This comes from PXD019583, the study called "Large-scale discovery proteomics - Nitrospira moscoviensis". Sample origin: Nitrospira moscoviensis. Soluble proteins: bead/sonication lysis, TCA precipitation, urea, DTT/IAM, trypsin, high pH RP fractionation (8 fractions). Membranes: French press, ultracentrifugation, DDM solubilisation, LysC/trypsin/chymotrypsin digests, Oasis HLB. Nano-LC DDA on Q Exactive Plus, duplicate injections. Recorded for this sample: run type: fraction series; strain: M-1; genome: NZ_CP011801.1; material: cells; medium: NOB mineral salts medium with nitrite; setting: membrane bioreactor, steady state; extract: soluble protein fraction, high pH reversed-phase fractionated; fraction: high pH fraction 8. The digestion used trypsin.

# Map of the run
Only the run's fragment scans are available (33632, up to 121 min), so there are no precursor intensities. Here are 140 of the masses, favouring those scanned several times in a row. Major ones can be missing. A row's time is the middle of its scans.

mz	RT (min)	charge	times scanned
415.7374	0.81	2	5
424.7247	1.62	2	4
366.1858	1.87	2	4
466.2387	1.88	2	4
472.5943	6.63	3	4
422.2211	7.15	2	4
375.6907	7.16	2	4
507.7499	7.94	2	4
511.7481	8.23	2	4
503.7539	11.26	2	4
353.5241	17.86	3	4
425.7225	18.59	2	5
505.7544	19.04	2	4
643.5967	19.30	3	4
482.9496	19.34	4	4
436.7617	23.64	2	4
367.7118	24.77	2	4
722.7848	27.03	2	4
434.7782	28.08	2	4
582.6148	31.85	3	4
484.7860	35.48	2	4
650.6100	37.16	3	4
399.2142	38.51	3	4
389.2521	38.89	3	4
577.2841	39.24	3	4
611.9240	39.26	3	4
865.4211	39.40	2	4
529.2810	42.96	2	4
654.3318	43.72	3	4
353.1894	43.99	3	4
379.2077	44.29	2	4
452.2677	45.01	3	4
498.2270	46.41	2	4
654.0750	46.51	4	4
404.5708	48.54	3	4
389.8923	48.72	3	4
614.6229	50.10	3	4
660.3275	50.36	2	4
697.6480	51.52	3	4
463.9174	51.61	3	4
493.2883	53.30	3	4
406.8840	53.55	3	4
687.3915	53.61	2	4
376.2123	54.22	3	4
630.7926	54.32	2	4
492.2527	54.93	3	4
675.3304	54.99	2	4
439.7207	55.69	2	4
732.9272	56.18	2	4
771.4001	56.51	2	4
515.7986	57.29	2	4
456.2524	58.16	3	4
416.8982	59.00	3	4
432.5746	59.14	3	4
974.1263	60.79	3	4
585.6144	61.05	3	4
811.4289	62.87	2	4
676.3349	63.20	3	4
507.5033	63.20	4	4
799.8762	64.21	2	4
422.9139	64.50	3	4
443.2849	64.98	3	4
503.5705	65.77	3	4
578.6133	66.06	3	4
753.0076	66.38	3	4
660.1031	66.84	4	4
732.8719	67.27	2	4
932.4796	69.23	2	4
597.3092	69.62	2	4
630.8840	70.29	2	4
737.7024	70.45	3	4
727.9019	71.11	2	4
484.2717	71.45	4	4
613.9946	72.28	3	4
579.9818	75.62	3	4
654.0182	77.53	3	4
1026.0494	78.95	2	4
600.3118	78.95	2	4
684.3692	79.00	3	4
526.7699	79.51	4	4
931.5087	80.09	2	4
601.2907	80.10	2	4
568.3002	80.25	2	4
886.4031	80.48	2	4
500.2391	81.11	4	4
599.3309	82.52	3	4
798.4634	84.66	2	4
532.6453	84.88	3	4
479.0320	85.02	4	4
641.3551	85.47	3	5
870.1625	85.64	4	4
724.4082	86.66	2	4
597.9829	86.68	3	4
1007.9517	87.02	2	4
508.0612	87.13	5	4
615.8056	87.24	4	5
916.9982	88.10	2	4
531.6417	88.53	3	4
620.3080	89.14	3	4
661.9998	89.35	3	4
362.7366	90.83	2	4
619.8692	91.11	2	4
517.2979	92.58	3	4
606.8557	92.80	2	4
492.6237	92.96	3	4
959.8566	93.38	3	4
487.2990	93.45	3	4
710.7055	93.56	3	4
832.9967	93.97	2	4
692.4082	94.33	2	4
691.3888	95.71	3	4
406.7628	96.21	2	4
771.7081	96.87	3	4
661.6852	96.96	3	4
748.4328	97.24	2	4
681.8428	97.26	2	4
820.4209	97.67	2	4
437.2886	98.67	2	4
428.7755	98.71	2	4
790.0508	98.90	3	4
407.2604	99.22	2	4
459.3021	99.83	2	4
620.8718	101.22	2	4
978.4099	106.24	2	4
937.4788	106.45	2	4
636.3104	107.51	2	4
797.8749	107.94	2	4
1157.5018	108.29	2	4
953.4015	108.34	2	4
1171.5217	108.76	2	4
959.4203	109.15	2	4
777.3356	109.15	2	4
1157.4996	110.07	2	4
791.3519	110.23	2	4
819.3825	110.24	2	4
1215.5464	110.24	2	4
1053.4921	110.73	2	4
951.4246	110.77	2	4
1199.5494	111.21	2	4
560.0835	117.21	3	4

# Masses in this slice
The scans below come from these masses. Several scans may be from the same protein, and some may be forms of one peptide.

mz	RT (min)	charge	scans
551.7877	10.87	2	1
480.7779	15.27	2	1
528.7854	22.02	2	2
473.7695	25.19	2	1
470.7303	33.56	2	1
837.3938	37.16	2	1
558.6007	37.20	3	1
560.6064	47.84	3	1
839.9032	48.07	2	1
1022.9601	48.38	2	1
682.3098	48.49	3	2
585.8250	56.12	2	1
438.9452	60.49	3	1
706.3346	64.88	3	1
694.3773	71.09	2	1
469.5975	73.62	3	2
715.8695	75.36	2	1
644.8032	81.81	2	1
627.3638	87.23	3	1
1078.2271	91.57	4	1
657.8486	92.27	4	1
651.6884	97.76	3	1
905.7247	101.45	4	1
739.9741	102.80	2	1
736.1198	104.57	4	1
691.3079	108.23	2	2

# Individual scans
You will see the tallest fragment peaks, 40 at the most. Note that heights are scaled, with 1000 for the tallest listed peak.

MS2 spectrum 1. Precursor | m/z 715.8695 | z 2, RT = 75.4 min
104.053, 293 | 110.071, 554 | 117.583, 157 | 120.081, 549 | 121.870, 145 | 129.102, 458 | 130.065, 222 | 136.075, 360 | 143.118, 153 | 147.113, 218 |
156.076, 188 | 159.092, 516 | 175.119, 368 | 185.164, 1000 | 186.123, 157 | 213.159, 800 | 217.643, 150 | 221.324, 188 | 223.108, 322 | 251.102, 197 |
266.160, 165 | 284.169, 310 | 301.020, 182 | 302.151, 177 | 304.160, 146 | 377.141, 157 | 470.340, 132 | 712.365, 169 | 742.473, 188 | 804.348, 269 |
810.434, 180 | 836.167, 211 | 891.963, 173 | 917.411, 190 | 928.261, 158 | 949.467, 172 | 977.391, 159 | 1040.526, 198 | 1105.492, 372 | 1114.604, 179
Ions assigned: y(1) +K = 147.113; y(2) +H = 284.169; y(6) = 804.348; y(9) +GMI = 1105.492; b(2) +VL = 213.159; y(1)-H2O = 129.102; y(2)-H2O = 266.160; a(2) = 185.164; int. LGM = 302.151; imm. M = 104.053; imm. H = 110.071; imm. F = 120.081
Interpretation: VLLGMIEEFDHK
Match confidence: good
Protein: 6-carboxy-5,6,7,8-tetrahydropterin synthase (NITMOv2_4338, A0A0K2GIL9)

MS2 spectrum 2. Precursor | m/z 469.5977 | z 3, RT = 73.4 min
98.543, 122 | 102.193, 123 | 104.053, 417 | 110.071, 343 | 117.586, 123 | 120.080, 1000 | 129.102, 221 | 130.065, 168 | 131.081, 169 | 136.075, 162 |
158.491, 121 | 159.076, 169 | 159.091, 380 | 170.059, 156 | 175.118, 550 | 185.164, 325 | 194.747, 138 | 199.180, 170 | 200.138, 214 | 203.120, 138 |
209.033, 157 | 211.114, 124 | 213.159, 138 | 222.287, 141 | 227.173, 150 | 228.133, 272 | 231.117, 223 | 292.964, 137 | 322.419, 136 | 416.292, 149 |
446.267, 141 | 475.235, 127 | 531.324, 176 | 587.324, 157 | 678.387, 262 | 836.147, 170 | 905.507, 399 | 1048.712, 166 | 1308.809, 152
Ions assigned: y(1) +R = 175.118; y(3) +LK = 416.292; y(4) +D = 531.324; y(5) +F = 678.387; y(7) +NL = 905.507; b(2) +TG = 159.076; y(3)-NH3++ = 200.138; a(2) = 131.081; int. VI-CO = 185.164; int. MV-CO = 203.120; int. VI = 213.159; int. IN = 228.133; int. MV = 231.117; imm. M = 104.053; imm. F = 120.080
Interpretation: TGMVINLFDLKR
Match confidence: firm
Protein: 6-carboxy-5,6,7,8-tetrahydropterin synthase (NITMOv2_4338, A0A0K2GIL9)

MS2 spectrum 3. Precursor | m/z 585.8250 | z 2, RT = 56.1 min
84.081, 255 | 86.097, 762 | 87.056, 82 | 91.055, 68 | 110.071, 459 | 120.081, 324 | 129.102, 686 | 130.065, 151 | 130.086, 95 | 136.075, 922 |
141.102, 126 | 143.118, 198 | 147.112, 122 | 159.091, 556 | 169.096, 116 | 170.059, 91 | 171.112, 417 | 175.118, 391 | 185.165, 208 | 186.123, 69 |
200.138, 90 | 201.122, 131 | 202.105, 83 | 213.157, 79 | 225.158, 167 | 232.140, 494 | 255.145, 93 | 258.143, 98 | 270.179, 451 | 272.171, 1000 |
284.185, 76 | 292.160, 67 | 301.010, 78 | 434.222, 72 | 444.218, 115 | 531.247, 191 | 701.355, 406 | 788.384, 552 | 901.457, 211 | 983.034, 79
Ions assigned: y(1) +R = 175.118; y(2) +G = 232.140; y(4) +PD = 444.218; y(5) +S = 531.247; y(7) +GL = 701.355; y(8) +S = 788.384; y(9) +L = 901.457; b(2) +GL = 171.112; b(3) +V = 270.179; a(2) = 143.118; int. LSG = 258.143; imm. L/I = 86.097
Interpretation: GLVLSGLSPDGR
Match confidence: firm
Protein: CTP synthase (pyrG, A0A0K2GFH0)

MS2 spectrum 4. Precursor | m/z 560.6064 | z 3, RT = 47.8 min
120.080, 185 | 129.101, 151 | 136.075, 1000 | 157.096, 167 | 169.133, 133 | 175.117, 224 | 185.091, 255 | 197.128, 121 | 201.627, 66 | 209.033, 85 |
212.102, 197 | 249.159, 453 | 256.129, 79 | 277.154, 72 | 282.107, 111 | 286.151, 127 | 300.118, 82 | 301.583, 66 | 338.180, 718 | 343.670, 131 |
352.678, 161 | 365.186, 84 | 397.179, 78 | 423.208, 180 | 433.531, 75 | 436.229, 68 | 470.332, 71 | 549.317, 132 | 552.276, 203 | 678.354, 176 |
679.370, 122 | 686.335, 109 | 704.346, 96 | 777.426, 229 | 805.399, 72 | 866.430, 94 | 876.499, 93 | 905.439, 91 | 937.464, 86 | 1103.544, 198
Ions assigned: y(1) +R = 175.117; y(2) +Y = 338.180; y(7) = 905.439; y(9) +PT = 1103.544; y(9)++ = 552.276; b(2) +YL = 277.154; y(5)-NH3++ = 343.670; a(2) = 249.159; int. PS-CO = 157.096; int. PS = 185.091; int. PSD-H2O = 282.107; int. PSD = 300.118; imm. Y = 136.075
Interpretation: YLPSDPTTTHLDYR as its M+1 isotope
Match confidence: fair
Protein: DUF3592 domain-containing protein (NITMOv2_1064, A0A0K2G981), if the peptide is right

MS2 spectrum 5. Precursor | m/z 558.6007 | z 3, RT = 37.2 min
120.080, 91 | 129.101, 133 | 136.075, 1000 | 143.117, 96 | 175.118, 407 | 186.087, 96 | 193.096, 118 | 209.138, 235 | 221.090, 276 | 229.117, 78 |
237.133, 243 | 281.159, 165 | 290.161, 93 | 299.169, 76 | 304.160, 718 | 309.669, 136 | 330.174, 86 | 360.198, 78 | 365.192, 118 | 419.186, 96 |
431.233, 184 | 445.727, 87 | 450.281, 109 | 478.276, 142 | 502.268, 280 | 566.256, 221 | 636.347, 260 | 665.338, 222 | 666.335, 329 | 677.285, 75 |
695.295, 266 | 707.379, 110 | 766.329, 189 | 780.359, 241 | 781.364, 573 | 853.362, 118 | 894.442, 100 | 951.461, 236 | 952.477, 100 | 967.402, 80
Ions assigned: y(1) +R = 175.118; y(2) +E = 304.160; y(3) +D = 419.186; y(4) +F = 566.256; y(5) +E = 695.295; y(6) +A = 766.329; y(7) +S = 853.362; y(8) +N = 967.402; b(2) +HV = 237.133; b(4) +AG = 365.192; b(5) +L = 478.276; b(6)++ +T = 290.161; b(7) +G = 636.347; b(8) +A = 707.379; y(5)-H2O = 677.285; b(6)-H2O++ = 281.159; b(7)-H2O++ = 309.669; b(10)-H2O++ = 445.727; a(2) = 209.138; a(5) = 450.281; int. AN = 186.087; imm. F = 120.080
Interpretation: HVAGLTGANSAEFDER
Match confidence: firm
Protein: CTP synthase (pyrG, A0A0K2GFH0)
Probably mixed in: YGIDYAAGQR/2 at m/z 557.27, with b(2) = 221.090; y(3) = 360.198; y(4) = 431.233; y(5) = 502.268; y(7) = 780.359

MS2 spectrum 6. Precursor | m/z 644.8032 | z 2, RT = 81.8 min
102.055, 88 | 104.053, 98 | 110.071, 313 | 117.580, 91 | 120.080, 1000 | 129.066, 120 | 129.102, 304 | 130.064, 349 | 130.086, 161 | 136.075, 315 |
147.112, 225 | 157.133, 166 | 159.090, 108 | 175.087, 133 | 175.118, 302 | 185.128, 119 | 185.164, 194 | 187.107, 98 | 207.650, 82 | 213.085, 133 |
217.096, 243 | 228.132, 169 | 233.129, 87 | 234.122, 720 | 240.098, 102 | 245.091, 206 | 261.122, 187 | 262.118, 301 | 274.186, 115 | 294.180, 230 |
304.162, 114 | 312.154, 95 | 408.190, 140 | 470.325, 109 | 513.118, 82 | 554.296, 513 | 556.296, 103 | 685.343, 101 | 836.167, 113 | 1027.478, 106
Ions assigned: y(1) +K = 147.112; y(2) +F = 294.180; y(4) +PY = 554.296; y(5) +M = 685.343; y(8) +NLD = 1027.478; b(2) +NF = 262.118; y(1)-H2O = 129.102; y(1)-NH3 = 130.086; b(2)-NH3 = 245.091; a(2) = 234.122; int. NL = 228.132; int. PY-CO = 233.129; int. PY = 261.122; int. PYF = 408.190; imm. M = 104.053; imm. F = 120.080; imm. Y = 136.075
Interpretation: NFNLDMPYFK
Match confidence: firm
Protein: 6-carboxy-5,6,7,8-tetrahydropterin synthase (NITMOv2_4338, A0A0K2GIL9)

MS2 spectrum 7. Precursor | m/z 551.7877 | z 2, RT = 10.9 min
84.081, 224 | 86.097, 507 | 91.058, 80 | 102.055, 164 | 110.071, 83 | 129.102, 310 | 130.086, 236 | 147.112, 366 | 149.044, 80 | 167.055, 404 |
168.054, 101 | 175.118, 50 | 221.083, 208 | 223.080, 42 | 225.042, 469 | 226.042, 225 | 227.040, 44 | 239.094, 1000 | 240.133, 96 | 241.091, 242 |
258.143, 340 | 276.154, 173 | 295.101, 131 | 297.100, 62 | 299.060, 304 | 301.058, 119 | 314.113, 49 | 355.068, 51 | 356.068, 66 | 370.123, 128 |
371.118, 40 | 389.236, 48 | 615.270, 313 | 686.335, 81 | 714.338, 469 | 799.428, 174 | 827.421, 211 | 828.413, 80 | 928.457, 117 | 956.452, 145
Ions assigned: y(1) +K = 147.112; y(2) +E = 276.154; y(3) +I = 389.236; b(5) = 615.270; b(6) +V = 714.338; b(7) +I = 827.421; y(1)-H2O = 129.102; y(1)-NH3 = 130.086; y(2)-H2O = 258.143; y(8)-H2O = 928.457; a(7) = 799.428; imm. K-NH3 = 84.081; imm. L/I = 86.097; imm. E = 102.055
Interpretation: RAEEEVIEK
Match confidence: firm
Protein: Gas vesicle protein (NITMOv2_3948, A0A0K2GH95)

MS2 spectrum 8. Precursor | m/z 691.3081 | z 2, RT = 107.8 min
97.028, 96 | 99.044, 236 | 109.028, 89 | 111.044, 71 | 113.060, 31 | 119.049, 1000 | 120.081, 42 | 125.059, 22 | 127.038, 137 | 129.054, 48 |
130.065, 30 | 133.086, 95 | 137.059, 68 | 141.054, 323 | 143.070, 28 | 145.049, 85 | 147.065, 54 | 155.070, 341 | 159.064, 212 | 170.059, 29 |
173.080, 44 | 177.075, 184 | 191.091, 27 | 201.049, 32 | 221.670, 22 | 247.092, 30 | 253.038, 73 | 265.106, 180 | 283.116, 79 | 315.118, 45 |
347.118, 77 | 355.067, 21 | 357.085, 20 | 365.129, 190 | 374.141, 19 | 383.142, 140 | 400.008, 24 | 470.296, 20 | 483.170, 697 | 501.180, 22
Ions assigned: no ion series assigned
Interpretation: unassigned

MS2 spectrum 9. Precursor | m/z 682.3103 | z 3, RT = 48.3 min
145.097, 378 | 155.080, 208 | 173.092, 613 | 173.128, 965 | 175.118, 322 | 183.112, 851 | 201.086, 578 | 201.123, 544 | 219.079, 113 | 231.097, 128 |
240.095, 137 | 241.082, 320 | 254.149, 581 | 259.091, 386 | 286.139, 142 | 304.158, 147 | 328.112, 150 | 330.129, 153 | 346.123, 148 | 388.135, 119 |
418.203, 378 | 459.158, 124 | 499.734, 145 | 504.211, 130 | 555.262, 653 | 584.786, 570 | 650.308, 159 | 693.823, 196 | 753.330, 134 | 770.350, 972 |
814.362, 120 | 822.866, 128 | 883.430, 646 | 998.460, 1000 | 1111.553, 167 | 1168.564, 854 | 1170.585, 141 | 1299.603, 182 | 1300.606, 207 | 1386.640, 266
Ions assigned: y(1) +R = 175.118; y(2) +E = 304.158; y(3) +N = 418.203; y(4) +H = 555.262; y(6) +SQ = 770.350; y(7) +L = 883.430; y(8) +D = 998.460; y(8)++ = 499.734; y(9) +L = 1111.553; y(10) +G = 1168.564; y(10)++ = 584.786; y(11) +M = 1299.603; y(11)++ = 650.308; y(12) +S = 1386.640; y(12)++ = 693.823; y(14)++ +EE = 822.866; b(2) +VT = 201.123; b(15)++ = 814.362; y(6)-NH3 = 753.330; b(2)-H2O = 183.112; b(3)-H2O = 254.149; a(2) = 173.128; int. TA-CO = 145.097; int. TA-H2O = 155.080; int. TA = 173.092; int. AE = 201.086; int. SM = 219.079; int. EE-CO = 231.097; int. EE-H2O = 241.082; int. EE = 259.091; int. GLD = 286.139; int. EES-H2O = 328.112; int. AEE = 330.129; int. EES = 346.123; int. EEE = 388.135; y(11) isotope = 1300.606
Interpretation: VTAEEESMGLDLSQHNER
Match confidence: firm
Protein: Ammonium transporter (amtB, A0A0K2G9S4)

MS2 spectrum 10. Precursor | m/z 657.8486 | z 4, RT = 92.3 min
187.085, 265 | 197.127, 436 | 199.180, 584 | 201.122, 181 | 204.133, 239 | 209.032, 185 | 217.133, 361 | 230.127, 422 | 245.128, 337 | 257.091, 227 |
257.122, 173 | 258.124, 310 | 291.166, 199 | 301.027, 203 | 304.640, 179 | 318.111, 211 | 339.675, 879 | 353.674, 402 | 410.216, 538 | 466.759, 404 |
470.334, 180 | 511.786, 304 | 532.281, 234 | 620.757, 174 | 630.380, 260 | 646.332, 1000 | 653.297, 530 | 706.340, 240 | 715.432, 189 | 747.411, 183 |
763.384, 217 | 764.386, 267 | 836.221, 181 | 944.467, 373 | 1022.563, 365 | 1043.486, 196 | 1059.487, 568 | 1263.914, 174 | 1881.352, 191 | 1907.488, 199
Ions assigned: y(6) = 630.380; y(10) = 1022.563; y(10)++ = 511.786; b(5) = 706.340; b(5)++ = 353.674; b(6)++ +L = 410.216; b(7)++ +L = 466.759; b(8)++ +M = 532.281; b(10)++ +LD = 646.332; int. DMA = 318.111
Interpretation: REPWHLLMLDMALPGTHGVDVLK
Match confidence: good
Protein: Transcriptional regulator, LuxR family (NITMOv2_0507, A0A0K2G7L7)

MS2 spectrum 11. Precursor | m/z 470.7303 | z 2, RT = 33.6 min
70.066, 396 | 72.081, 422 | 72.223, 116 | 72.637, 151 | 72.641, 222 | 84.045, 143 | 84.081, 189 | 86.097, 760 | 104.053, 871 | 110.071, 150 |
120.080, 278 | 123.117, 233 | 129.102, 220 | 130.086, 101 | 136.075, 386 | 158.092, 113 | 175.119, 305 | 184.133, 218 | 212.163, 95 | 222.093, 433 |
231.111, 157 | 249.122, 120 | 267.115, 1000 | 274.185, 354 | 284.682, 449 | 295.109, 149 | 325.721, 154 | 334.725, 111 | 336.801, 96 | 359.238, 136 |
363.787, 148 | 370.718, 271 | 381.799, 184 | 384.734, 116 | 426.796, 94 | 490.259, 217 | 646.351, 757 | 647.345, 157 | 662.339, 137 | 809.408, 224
Ions assigned: y(1) +R = 175.119; y(2) +V = 274.185; y(4) +SE = 490.259; y(6) +GV = 646.351; y(7) +Y = 809.408; b(2) +MY = 295.109; y(1)-NH3 = 158.092; a(2) = 267.115; imm. V = 72.081; imm. E-H2O = 84.045; imm. M = 104.053; imm. Y = 136.075
Interpretation: MYGVSEVR
Match confidence: firm
Protein: CTP synthase (pyrG, A0A0K2GFH0)

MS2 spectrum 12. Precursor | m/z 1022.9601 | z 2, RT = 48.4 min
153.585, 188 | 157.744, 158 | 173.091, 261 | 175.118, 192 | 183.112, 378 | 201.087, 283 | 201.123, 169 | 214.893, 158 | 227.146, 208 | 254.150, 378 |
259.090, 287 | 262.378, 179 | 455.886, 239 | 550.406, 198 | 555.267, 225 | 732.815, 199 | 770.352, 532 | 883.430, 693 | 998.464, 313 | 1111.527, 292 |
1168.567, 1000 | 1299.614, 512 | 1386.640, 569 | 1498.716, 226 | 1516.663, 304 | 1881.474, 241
The same neutral mass as scan 9, in a different charge state and at about the same time. Shared peaks include that scan's y(1), y(4), y(6), y(7), y(8), y(10), y(11) and y(12).
Ions assigned: y(1) +R = 175.118; y(4) +HNE = 555.267; y(6) +SQ = 770.352; y(7) +L = 883.430; y(8) +D = 998.464; y(10) +GL = 1168.567; y(11) +M = 1299.614; y(12) +S = 1386.640; b(2) +VT = 201.123; b(2)-H2O = 183.112; b(3)-H2O = 254.150; int. TA = 173.091; int. AE = 201.087; int. EE = 259.090
Interpretation: VTAEEESMGLDLSQHNER
Match confidence: firm
Protein: Ammonium transporter (amtB, A0A0K2G9S4)

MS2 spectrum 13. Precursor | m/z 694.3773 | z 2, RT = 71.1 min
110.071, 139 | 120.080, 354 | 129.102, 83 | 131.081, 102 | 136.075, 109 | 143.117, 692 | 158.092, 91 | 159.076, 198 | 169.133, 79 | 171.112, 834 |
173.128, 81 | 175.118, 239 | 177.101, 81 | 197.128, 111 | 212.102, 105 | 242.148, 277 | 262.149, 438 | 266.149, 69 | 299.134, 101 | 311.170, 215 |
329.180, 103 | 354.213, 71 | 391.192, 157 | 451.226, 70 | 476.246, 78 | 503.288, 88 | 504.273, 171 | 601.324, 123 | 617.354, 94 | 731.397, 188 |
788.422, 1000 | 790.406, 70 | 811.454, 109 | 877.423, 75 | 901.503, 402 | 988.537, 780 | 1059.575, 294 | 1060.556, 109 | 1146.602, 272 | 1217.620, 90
Ions assigned: y(1) +R = 175.118; y(2) +S = 262.149; y(3) +E = 391.192; y(4) +L = 504.273; y(5) +L = 617.354; y(6) +N = 731.397; y(7) +G = 788.422; y(8) +I = 901.503; y(9) +S = 988.537; y(10) +A = 1059.575; y(11) +S = 1146.602; b(2) +GL = 171.112; b(3) +A = 242.148; b(4) +S = 329.180; y(1)-NH3 = 158.092; b(4)-H2O = 311.170; a(2) = 143.117; int. AS-CO = 131.081; int. AS = 159.076
Interpretation: GLASASIGNLLESR
Match confidence: firm
Protein: CTP synthase (pyrG, A0A0K2GFH0)

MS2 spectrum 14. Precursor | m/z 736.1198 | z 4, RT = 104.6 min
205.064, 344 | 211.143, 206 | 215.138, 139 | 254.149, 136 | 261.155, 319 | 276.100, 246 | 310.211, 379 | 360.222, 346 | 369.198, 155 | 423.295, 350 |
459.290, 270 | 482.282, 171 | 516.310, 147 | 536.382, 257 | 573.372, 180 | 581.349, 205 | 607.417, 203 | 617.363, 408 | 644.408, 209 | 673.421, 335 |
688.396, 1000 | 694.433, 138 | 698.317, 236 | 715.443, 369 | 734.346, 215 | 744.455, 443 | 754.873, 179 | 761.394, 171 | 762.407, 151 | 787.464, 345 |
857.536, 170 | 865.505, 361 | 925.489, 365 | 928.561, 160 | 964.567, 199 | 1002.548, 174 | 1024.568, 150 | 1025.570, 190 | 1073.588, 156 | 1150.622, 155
Ions assigned: y(4) = 516.310; y(5) +T = 617.363; y(6) +A = 688.396; y(7) +V = 787.464; y(9) +NT = 1002.548; y(10) +A = 1073.588; b(6) = 734.346; b(11)++ = 698.317; b(12)++ +L = 754.873
Interpretation: VRDFTDKEQEFLC(+57.02)TVANTVATVLER
Match confidence: good
Protein: histidine kinase (NITMOv2_3256, A0A0K2GFC2)

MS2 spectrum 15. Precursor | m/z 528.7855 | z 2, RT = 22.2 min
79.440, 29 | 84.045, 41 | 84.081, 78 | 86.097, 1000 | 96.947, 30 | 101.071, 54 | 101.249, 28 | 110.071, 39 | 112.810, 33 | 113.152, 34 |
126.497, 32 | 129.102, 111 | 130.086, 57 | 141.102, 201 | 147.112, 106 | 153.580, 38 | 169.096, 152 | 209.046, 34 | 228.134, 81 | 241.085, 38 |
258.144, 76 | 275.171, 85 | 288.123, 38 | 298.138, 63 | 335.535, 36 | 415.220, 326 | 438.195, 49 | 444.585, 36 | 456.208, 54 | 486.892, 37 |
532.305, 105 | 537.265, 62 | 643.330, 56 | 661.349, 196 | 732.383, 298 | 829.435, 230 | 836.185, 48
Ions assigned: y(1) +K = 147.112; y(2) +Q = 275.171; y(5) +GTV = 532.305; y(6) +E = 661.349; y(7) +A = 732.383; y(8) +P = 829.435; y(8)++ = 415.220; b(3) +GGL = 228.134; y(1)-H2O = 129.102; y(1)-NH3 = 130.086; y(2)-NH3 = 258.144; y(6)-H2O = 643.330; int. PA-CO = 141.102; int. PA = 169.096; int. PAE = 298.138; int. PAEGT = 456.208; imm. E-H2O = 84.045; imm. K-NH3 = 84.081; imm. L/I = 86.097; imm. Q = 101.071
Interpretation: GGLPAEGTVQK
Match confidence: firm
Protein: DUF3592 domain-containing protein (NITMOv2_1064, A0A0K2G981)

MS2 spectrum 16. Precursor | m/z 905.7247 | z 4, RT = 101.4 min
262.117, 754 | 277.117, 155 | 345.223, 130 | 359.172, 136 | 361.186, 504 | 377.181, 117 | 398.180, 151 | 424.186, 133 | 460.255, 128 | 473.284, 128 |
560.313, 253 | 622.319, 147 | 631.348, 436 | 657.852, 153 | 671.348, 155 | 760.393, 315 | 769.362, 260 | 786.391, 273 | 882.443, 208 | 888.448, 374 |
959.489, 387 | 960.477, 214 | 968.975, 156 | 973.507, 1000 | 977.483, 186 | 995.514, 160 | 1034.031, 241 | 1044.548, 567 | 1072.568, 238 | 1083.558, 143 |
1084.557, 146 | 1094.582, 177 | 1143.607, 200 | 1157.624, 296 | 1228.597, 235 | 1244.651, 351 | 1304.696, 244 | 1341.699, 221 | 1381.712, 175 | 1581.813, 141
Ions assigned: y(3) +VAR = 345.223; y(4) +Q = 473.284; y(5) +S = 560.313; y(6) +A = 631.348; y(7) +E = 760.393; y(8) +Q = 888.448; y(9) +A = 959.489; y(10) +L = 1072.568; y(11) +A = 1143.607; y(12) +T = 1244.651; y(13) +H = 1381.712; y(18)++ = 977.483; y(19)++ +L = 1034.031; y(20)++ +V = 1083.558; b(2) +FN = 262.117; b(3) +V = 361.186; b(4) +V = 460.255; b(12) = 1228.597; b(13) +L = 1341.699; b(13)++ = 671.348; y(18)-NH3++ = 968.975; int. PYH = 398.180
Interpretation: FNVVPYHGGTGVLLVLQDVTEHTALAQEASQVAR
Match confidence: firm
Protein: histidine kinase (NITMOv2_3256, A0A0K2GFC2)

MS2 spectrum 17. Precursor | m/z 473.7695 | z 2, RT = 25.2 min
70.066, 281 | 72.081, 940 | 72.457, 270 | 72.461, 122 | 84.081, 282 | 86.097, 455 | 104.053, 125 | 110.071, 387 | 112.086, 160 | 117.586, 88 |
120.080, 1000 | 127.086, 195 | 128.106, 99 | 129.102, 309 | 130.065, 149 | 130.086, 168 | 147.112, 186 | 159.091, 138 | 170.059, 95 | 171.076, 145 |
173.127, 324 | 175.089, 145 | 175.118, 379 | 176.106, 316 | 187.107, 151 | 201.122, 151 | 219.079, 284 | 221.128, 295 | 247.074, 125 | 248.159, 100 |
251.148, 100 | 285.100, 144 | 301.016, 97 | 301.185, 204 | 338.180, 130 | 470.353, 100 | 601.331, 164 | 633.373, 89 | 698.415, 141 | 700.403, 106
Ions assigned: y(1) +K = 147.112; y(2) +T = 248.159; y(6) = 698.415; y(1)-H2O = 129.102; y(1)-NH3 = 130.086; a(2) = 221.128; int. SLH = 338.180; imm. K-NH3 = 84.081; imm. L/I = 86.097; imm. H = 110.071; imm. F = 120.080
Interpretation: FTSLHLTK
Match confidence: good
Protein: CTP synthase (pyrG, A0A0K2GFH0)

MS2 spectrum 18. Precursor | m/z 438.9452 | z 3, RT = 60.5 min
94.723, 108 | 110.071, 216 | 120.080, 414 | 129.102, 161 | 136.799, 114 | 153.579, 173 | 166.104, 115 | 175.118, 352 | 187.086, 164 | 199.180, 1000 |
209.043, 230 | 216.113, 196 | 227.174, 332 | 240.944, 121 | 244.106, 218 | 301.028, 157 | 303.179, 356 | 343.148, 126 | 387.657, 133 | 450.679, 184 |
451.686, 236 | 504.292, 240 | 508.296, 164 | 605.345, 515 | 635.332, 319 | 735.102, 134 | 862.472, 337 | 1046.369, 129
Ions assigned: y(1) +R = 175.118; y(4) +PHV = 508.296; y(5) +P = 605.345; y(5)++ = 303.179; y(8) +SGL = 862.472; b(2) +LI = 227.174; a(2) = 199.180; imm. H = 110.071
Interpretation: LILISGLPPHVR
Match confidence: good
Protein: Putative 2-hydroxy-6-ketonona-2,4-dienedioate hydrolase (NITMOv2_1094, A0A0K2G9B0)

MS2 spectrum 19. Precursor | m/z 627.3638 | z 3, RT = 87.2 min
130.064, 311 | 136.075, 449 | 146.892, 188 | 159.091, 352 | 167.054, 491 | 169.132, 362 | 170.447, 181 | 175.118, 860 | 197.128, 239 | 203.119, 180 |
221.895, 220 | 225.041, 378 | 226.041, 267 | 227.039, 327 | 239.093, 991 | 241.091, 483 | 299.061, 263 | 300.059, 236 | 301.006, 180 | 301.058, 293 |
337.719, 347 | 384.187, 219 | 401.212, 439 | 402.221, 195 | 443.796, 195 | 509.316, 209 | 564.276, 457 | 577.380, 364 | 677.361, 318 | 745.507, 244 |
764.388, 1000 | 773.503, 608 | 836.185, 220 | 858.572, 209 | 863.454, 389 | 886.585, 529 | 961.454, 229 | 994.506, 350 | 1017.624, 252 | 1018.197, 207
Ions assigned: y(1) +R = 175.118; y(3) +PE = 401.212; y(4) +Y = 564.276; y(5) +L = 677.361; y(6) +S = 764.388; y(7) +V = 863.454; y(8) +M = 994.506; b(5) = 577.380; b(6)++ +P = 337.719; b(7) +V = 773.503; b(8) +L = 886.585; b(8)++ = 443.796; b(9) +M = 1017.624; b(9)++ = 509.316; y(3)-NH3 = 384.187; a(7) = 745.507; int. PV-CO = 169.132; int. PV = 197.128; imm. Y = 136.075
Interpretation: LRPPLPVLMVSLYPER
Match confidence: firm
Protein: Transcriptional regulator, LuxR family (NITMOv2_0507, A0A0K2G7L7)

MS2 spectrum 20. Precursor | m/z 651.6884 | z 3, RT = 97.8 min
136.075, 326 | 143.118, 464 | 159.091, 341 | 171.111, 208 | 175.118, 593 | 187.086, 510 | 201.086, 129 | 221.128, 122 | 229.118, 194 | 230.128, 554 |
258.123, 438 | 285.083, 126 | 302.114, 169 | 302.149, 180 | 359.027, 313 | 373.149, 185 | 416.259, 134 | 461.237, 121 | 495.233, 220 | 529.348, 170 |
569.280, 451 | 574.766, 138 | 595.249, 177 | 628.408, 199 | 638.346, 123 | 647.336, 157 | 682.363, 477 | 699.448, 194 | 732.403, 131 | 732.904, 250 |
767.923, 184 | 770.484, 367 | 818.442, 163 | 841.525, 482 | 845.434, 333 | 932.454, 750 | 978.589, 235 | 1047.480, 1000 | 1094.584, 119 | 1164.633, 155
Ions assigned: y(1) +R = 175.118; y(4) +AAV = 416.259; y(5) +L = 529.348; y(6) +V = 628.408; y(7) +A = 699.448; y(8) +A = 770.484; y(9) +A = 841.525; y(10) +H = 978.589; y(12) +AD = 1164.633; y(15)++ +VAE = 732.403; y(16)++ +A = 767.923; y(17)++ +T = 818.442; b(2) +GL = 171.111; y(13)-H2O++ = 638.346; a(2) = 143.118
Interpretation: GLFTAVAEADHAAAVLAAVR
Match confidence: firm
Protein: Transcriptional regulator, LuxR family (NITMOv2_0507, A0A0K2G7L7)

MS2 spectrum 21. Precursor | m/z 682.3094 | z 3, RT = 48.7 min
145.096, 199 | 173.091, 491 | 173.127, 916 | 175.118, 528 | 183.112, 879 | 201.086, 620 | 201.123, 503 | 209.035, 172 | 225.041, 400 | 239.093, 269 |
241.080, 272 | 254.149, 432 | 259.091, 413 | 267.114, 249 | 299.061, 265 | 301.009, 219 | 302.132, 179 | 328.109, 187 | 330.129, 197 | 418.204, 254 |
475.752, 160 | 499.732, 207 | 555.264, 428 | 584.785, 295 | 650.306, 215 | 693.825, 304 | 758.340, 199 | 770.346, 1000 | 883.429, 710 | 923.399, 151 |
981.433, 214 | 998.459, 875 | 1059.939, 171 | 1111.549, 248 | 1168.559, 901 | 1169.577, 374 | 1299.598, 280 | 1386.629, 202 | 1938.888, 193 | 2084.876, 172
Same neutral mass as scan 12, at another charge and at about the same time. The peaks in common include scan 12's y(1), y(4), y(6), y(7), y(8), y(10), y(11) and y(12).
Ions assigned: y(1) +R = 175.118; y(3) +NE = 418.204; y(4) +H = 555.264; y(6) +SQ = 770.346; y(7) +L = 883.429; y(8) +D = 998.459; y(8)++ = 499.732; y(9) +L = 1111.549; y(10) +G = 1168.559; y(10)++ = 584.785; y(11) +M = 1299.598; y(11)++ = 650.306; y(12) +S = 1386.629; y(12)++ = 693.825; y(13)++ +E = 758.340; b(2) +VT = 201.123; y(8)-NH3 = 981.433; b(2)-H2O = 183.112; b(3)-H2O = 254.149; a(2) = 173.127; int. TA-CO = 145.096; int. TA = 173.091; int. AE = 201.086; int. EE-H2O = 241.080; int. EE = 259.091; int. TAE = 302.132; int. AEE = 330.129
Interpretation: VTAEEESMGLDLSQHNER
Match confidence: firm
Protein: Ammonium transporter (amtB, A0A0K2G9S4)

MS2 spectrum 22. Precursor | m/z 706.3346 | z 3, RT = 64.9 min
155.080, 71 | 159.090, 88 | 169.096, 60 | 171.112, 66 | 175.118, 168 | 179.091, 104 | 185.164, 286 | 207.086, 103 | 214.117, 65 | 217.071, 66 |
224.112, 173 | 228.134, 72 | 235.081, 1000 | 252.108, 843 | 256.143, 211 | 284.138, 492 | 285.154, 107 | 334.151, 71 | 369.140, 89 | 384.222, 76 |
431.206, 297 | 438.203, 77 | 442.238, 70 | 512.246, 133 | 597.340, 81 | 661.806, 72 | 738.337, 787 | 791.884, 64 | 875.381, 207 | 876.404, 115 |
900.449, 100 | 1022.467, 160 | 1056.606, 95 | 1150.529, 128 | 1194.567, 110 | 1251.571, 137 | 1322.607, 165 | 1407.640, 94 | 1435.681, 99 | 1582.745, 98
Ions assigned: y(1) +R = 175.118; y(4) +YSS = 512.246; y(6) +PE = 738.337; y(7)++ +H = 438.203; y(8) +F = 1022.467; y(9) +Q = 1150.529; y(10) +T = 1251.571; y(11) +A = 1322.607; y(11)++ = 661.806; y(12) +L = 1435.681; y(13) +F = 1582.745; y(13)++ = 791.884; b(2) +NH = 252.108; b(2)-NH3 = 235.081; b(14)-NH3++ = 876.404; a(2) = 224.112; int. PW-CO = 256.143; int. PW = 284.138; int. WF = 334.151; int. PWF = 431.206; imm. W = 159.090
Interpretation: NHPWFLATQFHPEYSSR
Match confidence: firm
Protein: CTP synthase (pyrG, A0A0K2GFH0)

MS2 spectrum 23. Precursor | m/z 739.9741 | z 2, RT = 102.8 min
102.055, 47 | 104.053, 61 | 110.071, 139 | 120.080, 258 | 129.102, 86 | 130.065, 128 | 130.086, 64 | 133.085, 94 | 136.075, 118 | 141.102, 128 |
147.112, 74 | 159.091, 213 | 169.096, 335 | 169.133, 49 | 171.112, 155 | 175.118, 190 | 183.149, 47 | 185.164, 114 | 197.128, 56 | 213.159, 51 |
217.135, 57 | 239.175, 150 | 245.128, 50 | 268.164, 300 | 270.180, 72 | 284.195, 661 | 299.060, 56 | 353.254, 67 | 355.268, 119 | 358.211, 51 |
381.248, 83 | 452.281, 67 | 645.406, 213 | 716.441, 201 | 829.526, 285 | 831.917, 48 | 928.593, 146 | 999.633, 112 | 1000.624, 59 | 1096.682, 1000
Ions assigned: y(1) +R = 175.118; y(5) = 645.406; y(6) +A = 716.441; y(7) +I = 829.526; y(8) +V = 928.593; y(9) +A = 999.633; y(10) +P = 1096.682; b(2) +LG = 171.112; b(3) +L = 284.195; int. PA-CO = 141.102; int. PA = 169.096; int. VP-CO = 169.133; int. LV-CO = 185.164; int. VP = 197.128; int. LV = 213.159; int. PF-CO = 217.135; int. PF = 245.128; int. VPA = 268.164; int. GLV = 270.180; int. PFI = 358.211; int. LVPA = 381.248; int. PAVIA = 452.281; imm. F = 120.080
Interpretation: LGLVPAVIAPFILR
Match confidence: firm
Protein: Putative Enoyl-CoA hydratase (NITMOv2_0051, A0A0K2G6E1)

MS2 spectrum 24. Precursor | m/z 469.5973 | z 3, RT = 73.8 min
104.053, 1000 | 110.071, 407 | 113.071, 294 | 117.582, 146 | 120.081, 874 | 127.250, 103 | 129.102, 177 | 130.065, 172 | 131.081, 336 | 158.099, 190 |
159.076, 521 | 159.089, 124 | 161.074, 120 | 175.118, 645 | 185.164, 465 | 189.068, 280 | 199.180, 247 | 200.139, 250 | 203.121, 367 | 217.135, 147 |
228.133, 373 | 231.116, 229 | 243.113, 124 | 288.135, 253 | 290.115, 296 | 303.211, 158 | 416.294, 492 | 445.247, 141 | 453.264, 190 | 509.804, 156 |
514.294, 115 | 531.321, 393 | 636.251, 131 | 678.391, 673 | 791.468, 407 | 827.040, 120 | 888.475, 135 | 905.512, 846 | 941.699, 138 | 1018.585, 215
Same precursor as scan 2 and at about the same time. Recurring here: that scan's b(2), y(1), y(3), y(4), y(5) and y(7).
Ions assigned: y(1) +R = 175.118; y(2) +K = 303.211; y(3) +L = 416.294; y(4) +D = 531.321; y(5) +F = 678.391; y(6) +L = 791.468; y(7) +N = 905.512; y(7)++ = 453.264; y(8) +I = 1018.585; y(8)++ = 509.804; b(2) +TG = 159.076; b(3) +M = 290.115; y(3)-NH3++ = 200.139; y(4)-NH3 = 514.294; y(7)-NH3 = 888.475; a(2) = 131.081; int. GM-CO = 161.074; int. GM = 189.068; int. MV-CO = 203.121; int. IN = 228.133; int. MV = 231.116; int. GMV = 288.135; imm. M = 104.053; imm. F = 120.081
Interpretation: TGMVINLFDLKR
Match confidence: firm
Protein: 6-carboxy-5,6,7,8-tetrahydropterin synthase (NITMOv2_4338, A0A0K2GIL9)

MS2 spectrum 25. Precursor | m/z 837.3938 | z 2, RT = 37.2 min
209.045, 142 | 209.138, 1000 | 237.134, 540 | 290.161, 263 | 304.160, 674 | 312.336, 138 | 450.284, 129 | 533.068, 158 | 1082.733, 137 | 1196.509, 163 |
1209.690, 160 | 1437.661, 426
Ions assigned: y(2) +ER = 304.160; y(11) = 1196.509; y(14) +AGL = 1437.661; b(2) +HV = 237.134; b(3)-H2O = 290.161; a(2) = 209.138
Interpretation: HVAGLTGANSAEFDER
Match confidence: tentative
Protein: CTP synthase (pyrG, A0A0K2GFH0), if the peptide is right

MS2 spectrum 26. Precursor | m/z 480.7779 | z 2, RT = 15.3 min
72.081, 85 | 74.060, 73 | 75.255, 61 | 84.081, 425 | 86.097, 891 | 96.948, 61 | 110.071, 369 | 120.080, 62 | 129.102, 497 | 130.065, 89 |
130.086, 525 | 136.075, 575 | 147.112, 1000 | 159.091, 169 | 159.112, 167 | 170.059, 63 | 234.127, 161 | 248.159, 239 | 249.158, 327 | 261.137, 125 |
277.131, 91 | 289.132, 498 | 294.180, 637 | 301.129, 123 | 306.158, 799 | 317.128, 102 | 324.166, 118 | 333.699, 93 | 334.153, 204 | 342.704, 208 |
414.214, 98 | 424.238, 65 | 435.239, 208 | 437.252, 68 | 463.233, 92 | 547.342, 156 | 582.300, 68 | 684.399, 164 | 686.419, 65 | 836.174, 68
Ions assigned: y(1) +K = 147.112; y(2) +T = 248.159; y(5) +SVI = 547.342; y(6) +H = 684.399; y(6)++ = 342.704; y(7)++ +Y = 424.238; b(3) +IYH = 414.214; y(1)-H2O = 129.102; y(1)-NH3 = 130.086; y(6)-H2O++ = 333.699; b(5)-H2O = 582.300; a(2) = 249.158; int. YH = 301.129; int. HSV = 324.166; imm. V = 72.081; imm. T = 74.060; imm. K-NH3 = 84.081; imm. L/I = 86.097; imm. H = 110.071; imm. Y = 136.075
Interpretation: IYHSVITK
Match confidence: firm
Protein: CTP synthase (pyrG, A0A0K2GFH0)

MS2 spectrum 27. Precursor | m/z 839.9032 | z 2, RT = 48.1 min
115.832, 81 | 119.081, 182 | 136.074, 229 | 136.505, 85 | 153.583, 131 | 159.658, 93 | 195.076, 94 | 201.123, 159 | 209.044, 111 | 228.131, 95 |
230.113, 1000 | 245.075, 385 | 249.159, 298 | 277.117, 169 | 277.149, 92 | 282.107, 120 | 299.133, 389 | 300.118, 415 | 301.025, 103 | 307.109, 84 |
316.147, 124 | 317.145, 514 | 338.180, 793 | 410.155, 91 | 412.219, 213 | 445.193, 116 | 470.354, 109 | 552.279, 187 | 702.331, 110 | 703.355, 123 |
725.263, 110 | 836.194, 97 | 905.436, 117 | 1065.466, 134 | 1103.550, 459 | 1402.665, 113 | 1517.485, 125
Ions assigned: y(2) +YR = 338.180; y(5) +HLD = 703.355; y(9) = 1103.550; y(9)++ = 552.279; y(12) +PSD = 1402.665; a(2) = 249.159; int. PSD-H2O = 282.107; int. PSD = 300.118; imm. Y = 136.074
Interpretation: YLPSDPTTTHLDYR
Match confidence: good
Protein: DUF3592 domain-containing protein (NITMOv2_1064, A0A0K2G981)

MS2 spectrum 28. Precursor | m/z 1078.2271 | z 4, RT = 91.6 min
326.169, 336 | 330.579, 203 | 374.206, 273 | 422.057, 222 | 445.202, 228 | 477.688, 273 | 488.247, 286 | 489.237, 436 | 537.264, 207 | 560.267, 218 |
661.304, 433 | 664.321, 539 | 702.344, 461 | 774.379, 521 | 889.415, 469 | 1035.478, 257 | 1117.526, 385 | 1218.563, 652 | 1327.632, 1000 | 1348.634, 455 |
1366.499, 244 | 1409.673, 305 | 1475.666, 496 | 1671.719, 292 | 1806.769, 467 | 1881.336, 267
Ions assigned: y(5) = 661.304; y(6) +L = 774.379; y(7) +D = 889.415; y(9) +DL = 1117.526; y(10) +T = 1218.563; y(13) +GAE = 1475.666; y(16) +TDD = 1806.769; b(3) +LDP = 326.169; b(4) +Y = 489.237; int. PYI = 374.206; int. PYIN = 488.247; int. PYINVD = 702.344
Interpretation: LDPYINVDPGTMN(+0.98)PYQHGEVYVTDDGAETDLDLGHYER
Match confidence: speculative
Lower-ranked matches: LDPYIN(+0.98)VDPGTMNPYQHGEVYVTDDGAETDLDLGHYER (speculative); LDPYINVDPGTMNPYQ(+0.98)HGEVYVTDDGAETDLDLGHYER (speculative)
Protein: CTP synthase (pyrG, A0A0K2GFH0), if the peptide is right

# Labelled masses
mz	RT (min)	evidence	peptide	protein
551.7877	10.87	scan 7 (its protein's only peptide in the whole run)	RAEEEVIEK	Gas vesicle protein (A0A0K2GH95) (rests on one peptide)
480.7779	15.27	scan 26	IYHSVITK	pyrG
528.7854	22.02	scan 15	GGLPAEGTVQK	DUF3592 domain-containing protein (A0A0K2G981)
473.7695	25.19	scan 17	FTSLHLTK	pyrG
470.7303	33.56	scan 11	MYGVSEVR	pyrG
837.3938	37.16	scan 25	HVAGLTGANSAEFDER (uncertain)	pyrG, if the peptide is right
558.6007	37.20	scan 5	HVAGLTGANSAEFDER	pyrG
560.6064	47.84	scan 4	YLPSDPTTTHLDYR as its M+1 isotope (uncertain)	DUF3592 domain-containing protein (A0A0K2G981), if the peptide is right
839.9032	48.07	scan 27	YLPSDPTTTHLDYR	DUF3592 domain-containing protein (A0A0K2G981)
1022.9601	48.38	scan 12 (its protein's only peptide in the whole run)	VTAEEESMGLDLSQHNER	amtB (rests on one peptide)
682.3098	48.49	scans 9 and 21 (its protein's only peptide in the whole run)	VTAEEESMGLDLSQHNER	amtB (rests on one peptide)
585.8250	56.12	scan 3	GLVLSGLSPDGR	pyrG
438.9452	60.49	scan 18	LILISGLPPHVR	Putative 2-hydroxy-6-ketonona-2,4-dienedioate hydrolase (A0A0K2G9B0)
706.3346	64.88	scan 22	NHPWFLATQFHPEYSSR	pyrG
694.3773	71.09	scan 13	GLASASIGNLLESR	pyrG
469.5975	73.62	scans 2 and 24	TGMVINLFDLKR	6-carboxy-5,6,7,8-tetrahydropterin synthase (A0A0K2GIL9)
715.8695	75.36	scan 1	VLLGMIEEFDHK	6-carboxy-5,6,7,8-tetrahydropterin synthase (A0A0K2GIL9)
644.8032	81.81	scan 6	NFNLDMPYFK	6-carboxy-5,6,7,8-tetrahydropterin synthase (A0A0K2GIL9)
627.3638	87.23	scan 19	LRPPLPVLMVSLYPER	Transcriptional regulator, LuxR family (A0A0K2G7L7)
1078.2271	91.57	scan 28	LDPYINVDPGTMN(+0.98)PYQHGEVYVTDDGAETDLDLGHYER (only a guess)	pyrG, if the peptide is right
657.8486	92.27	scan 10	REPWHLLMLDMALPGTHGVDVLK	Transcriptional regulator, LuxR family (A0A0K2G7L7)
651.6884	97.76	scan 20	GLFTAVAEADHAAAVLAAVR	Transcriptional regulator, LuxR family (A0A0K2G7L7)
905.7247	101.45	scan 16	FNVVPYHGGTGVLLVLQDVTEHTALAQEASQVAR	histidine kinase (A0A0K2GFC2)
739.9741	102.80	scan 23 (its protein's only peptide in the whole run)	LGLVPAVIAPFILR	Putative Enoyl-CoA hydratase (A0A0K2G6E1) (rests on one peptide)
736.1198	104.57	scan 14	VRDFTDKEQEFLC(+57.02)TVANTVATVLER	histidine kinase (A0A0K2GFC2)
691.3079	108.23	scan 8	unknown	-

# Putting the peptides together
- Scans 1, 2, 6 and 24: 3 peptides of 6-carboxy-5,6,7,8-tetrahydropterin synthase (NITMOv2_4338, A0A0K2GIL9). These scans cover residues 59-92 of its 250 residues.
- Scans 3, 5, 11, 13, 17, 22 and 26: 7 peptides of CTP synthase (pyrG, A0A0K2GFH0). These scans cover residues 18-31, 78-85, 94-101, 392-407, 447-454, 475-486 and 495-511 of its 533 residues. Scans 25 and 28 may belong here too.
- Scans 10, 19 and 20: 3 peptides of Transcriptional regulator, LuxR family (NITMOv2_0507, A0A0K2G7L7). These scans cover residues 28-70 and 75-90 of its 213 residues.
- Scans 14 and 16: 2 peptides of histidine kinase (NITMOv2_3256, A0A0K2GFC2). These scans cover residues 163-196 and 329-353 of its 711 residues.
- Scans 15 and 27: 2 peptides of DUF3592 domain-containing protein (NITMOv2_1064, A0A0K2G981). These scans cover residues 110-123 and 163-173 of its 242 residues. Scan 4 may belong here too.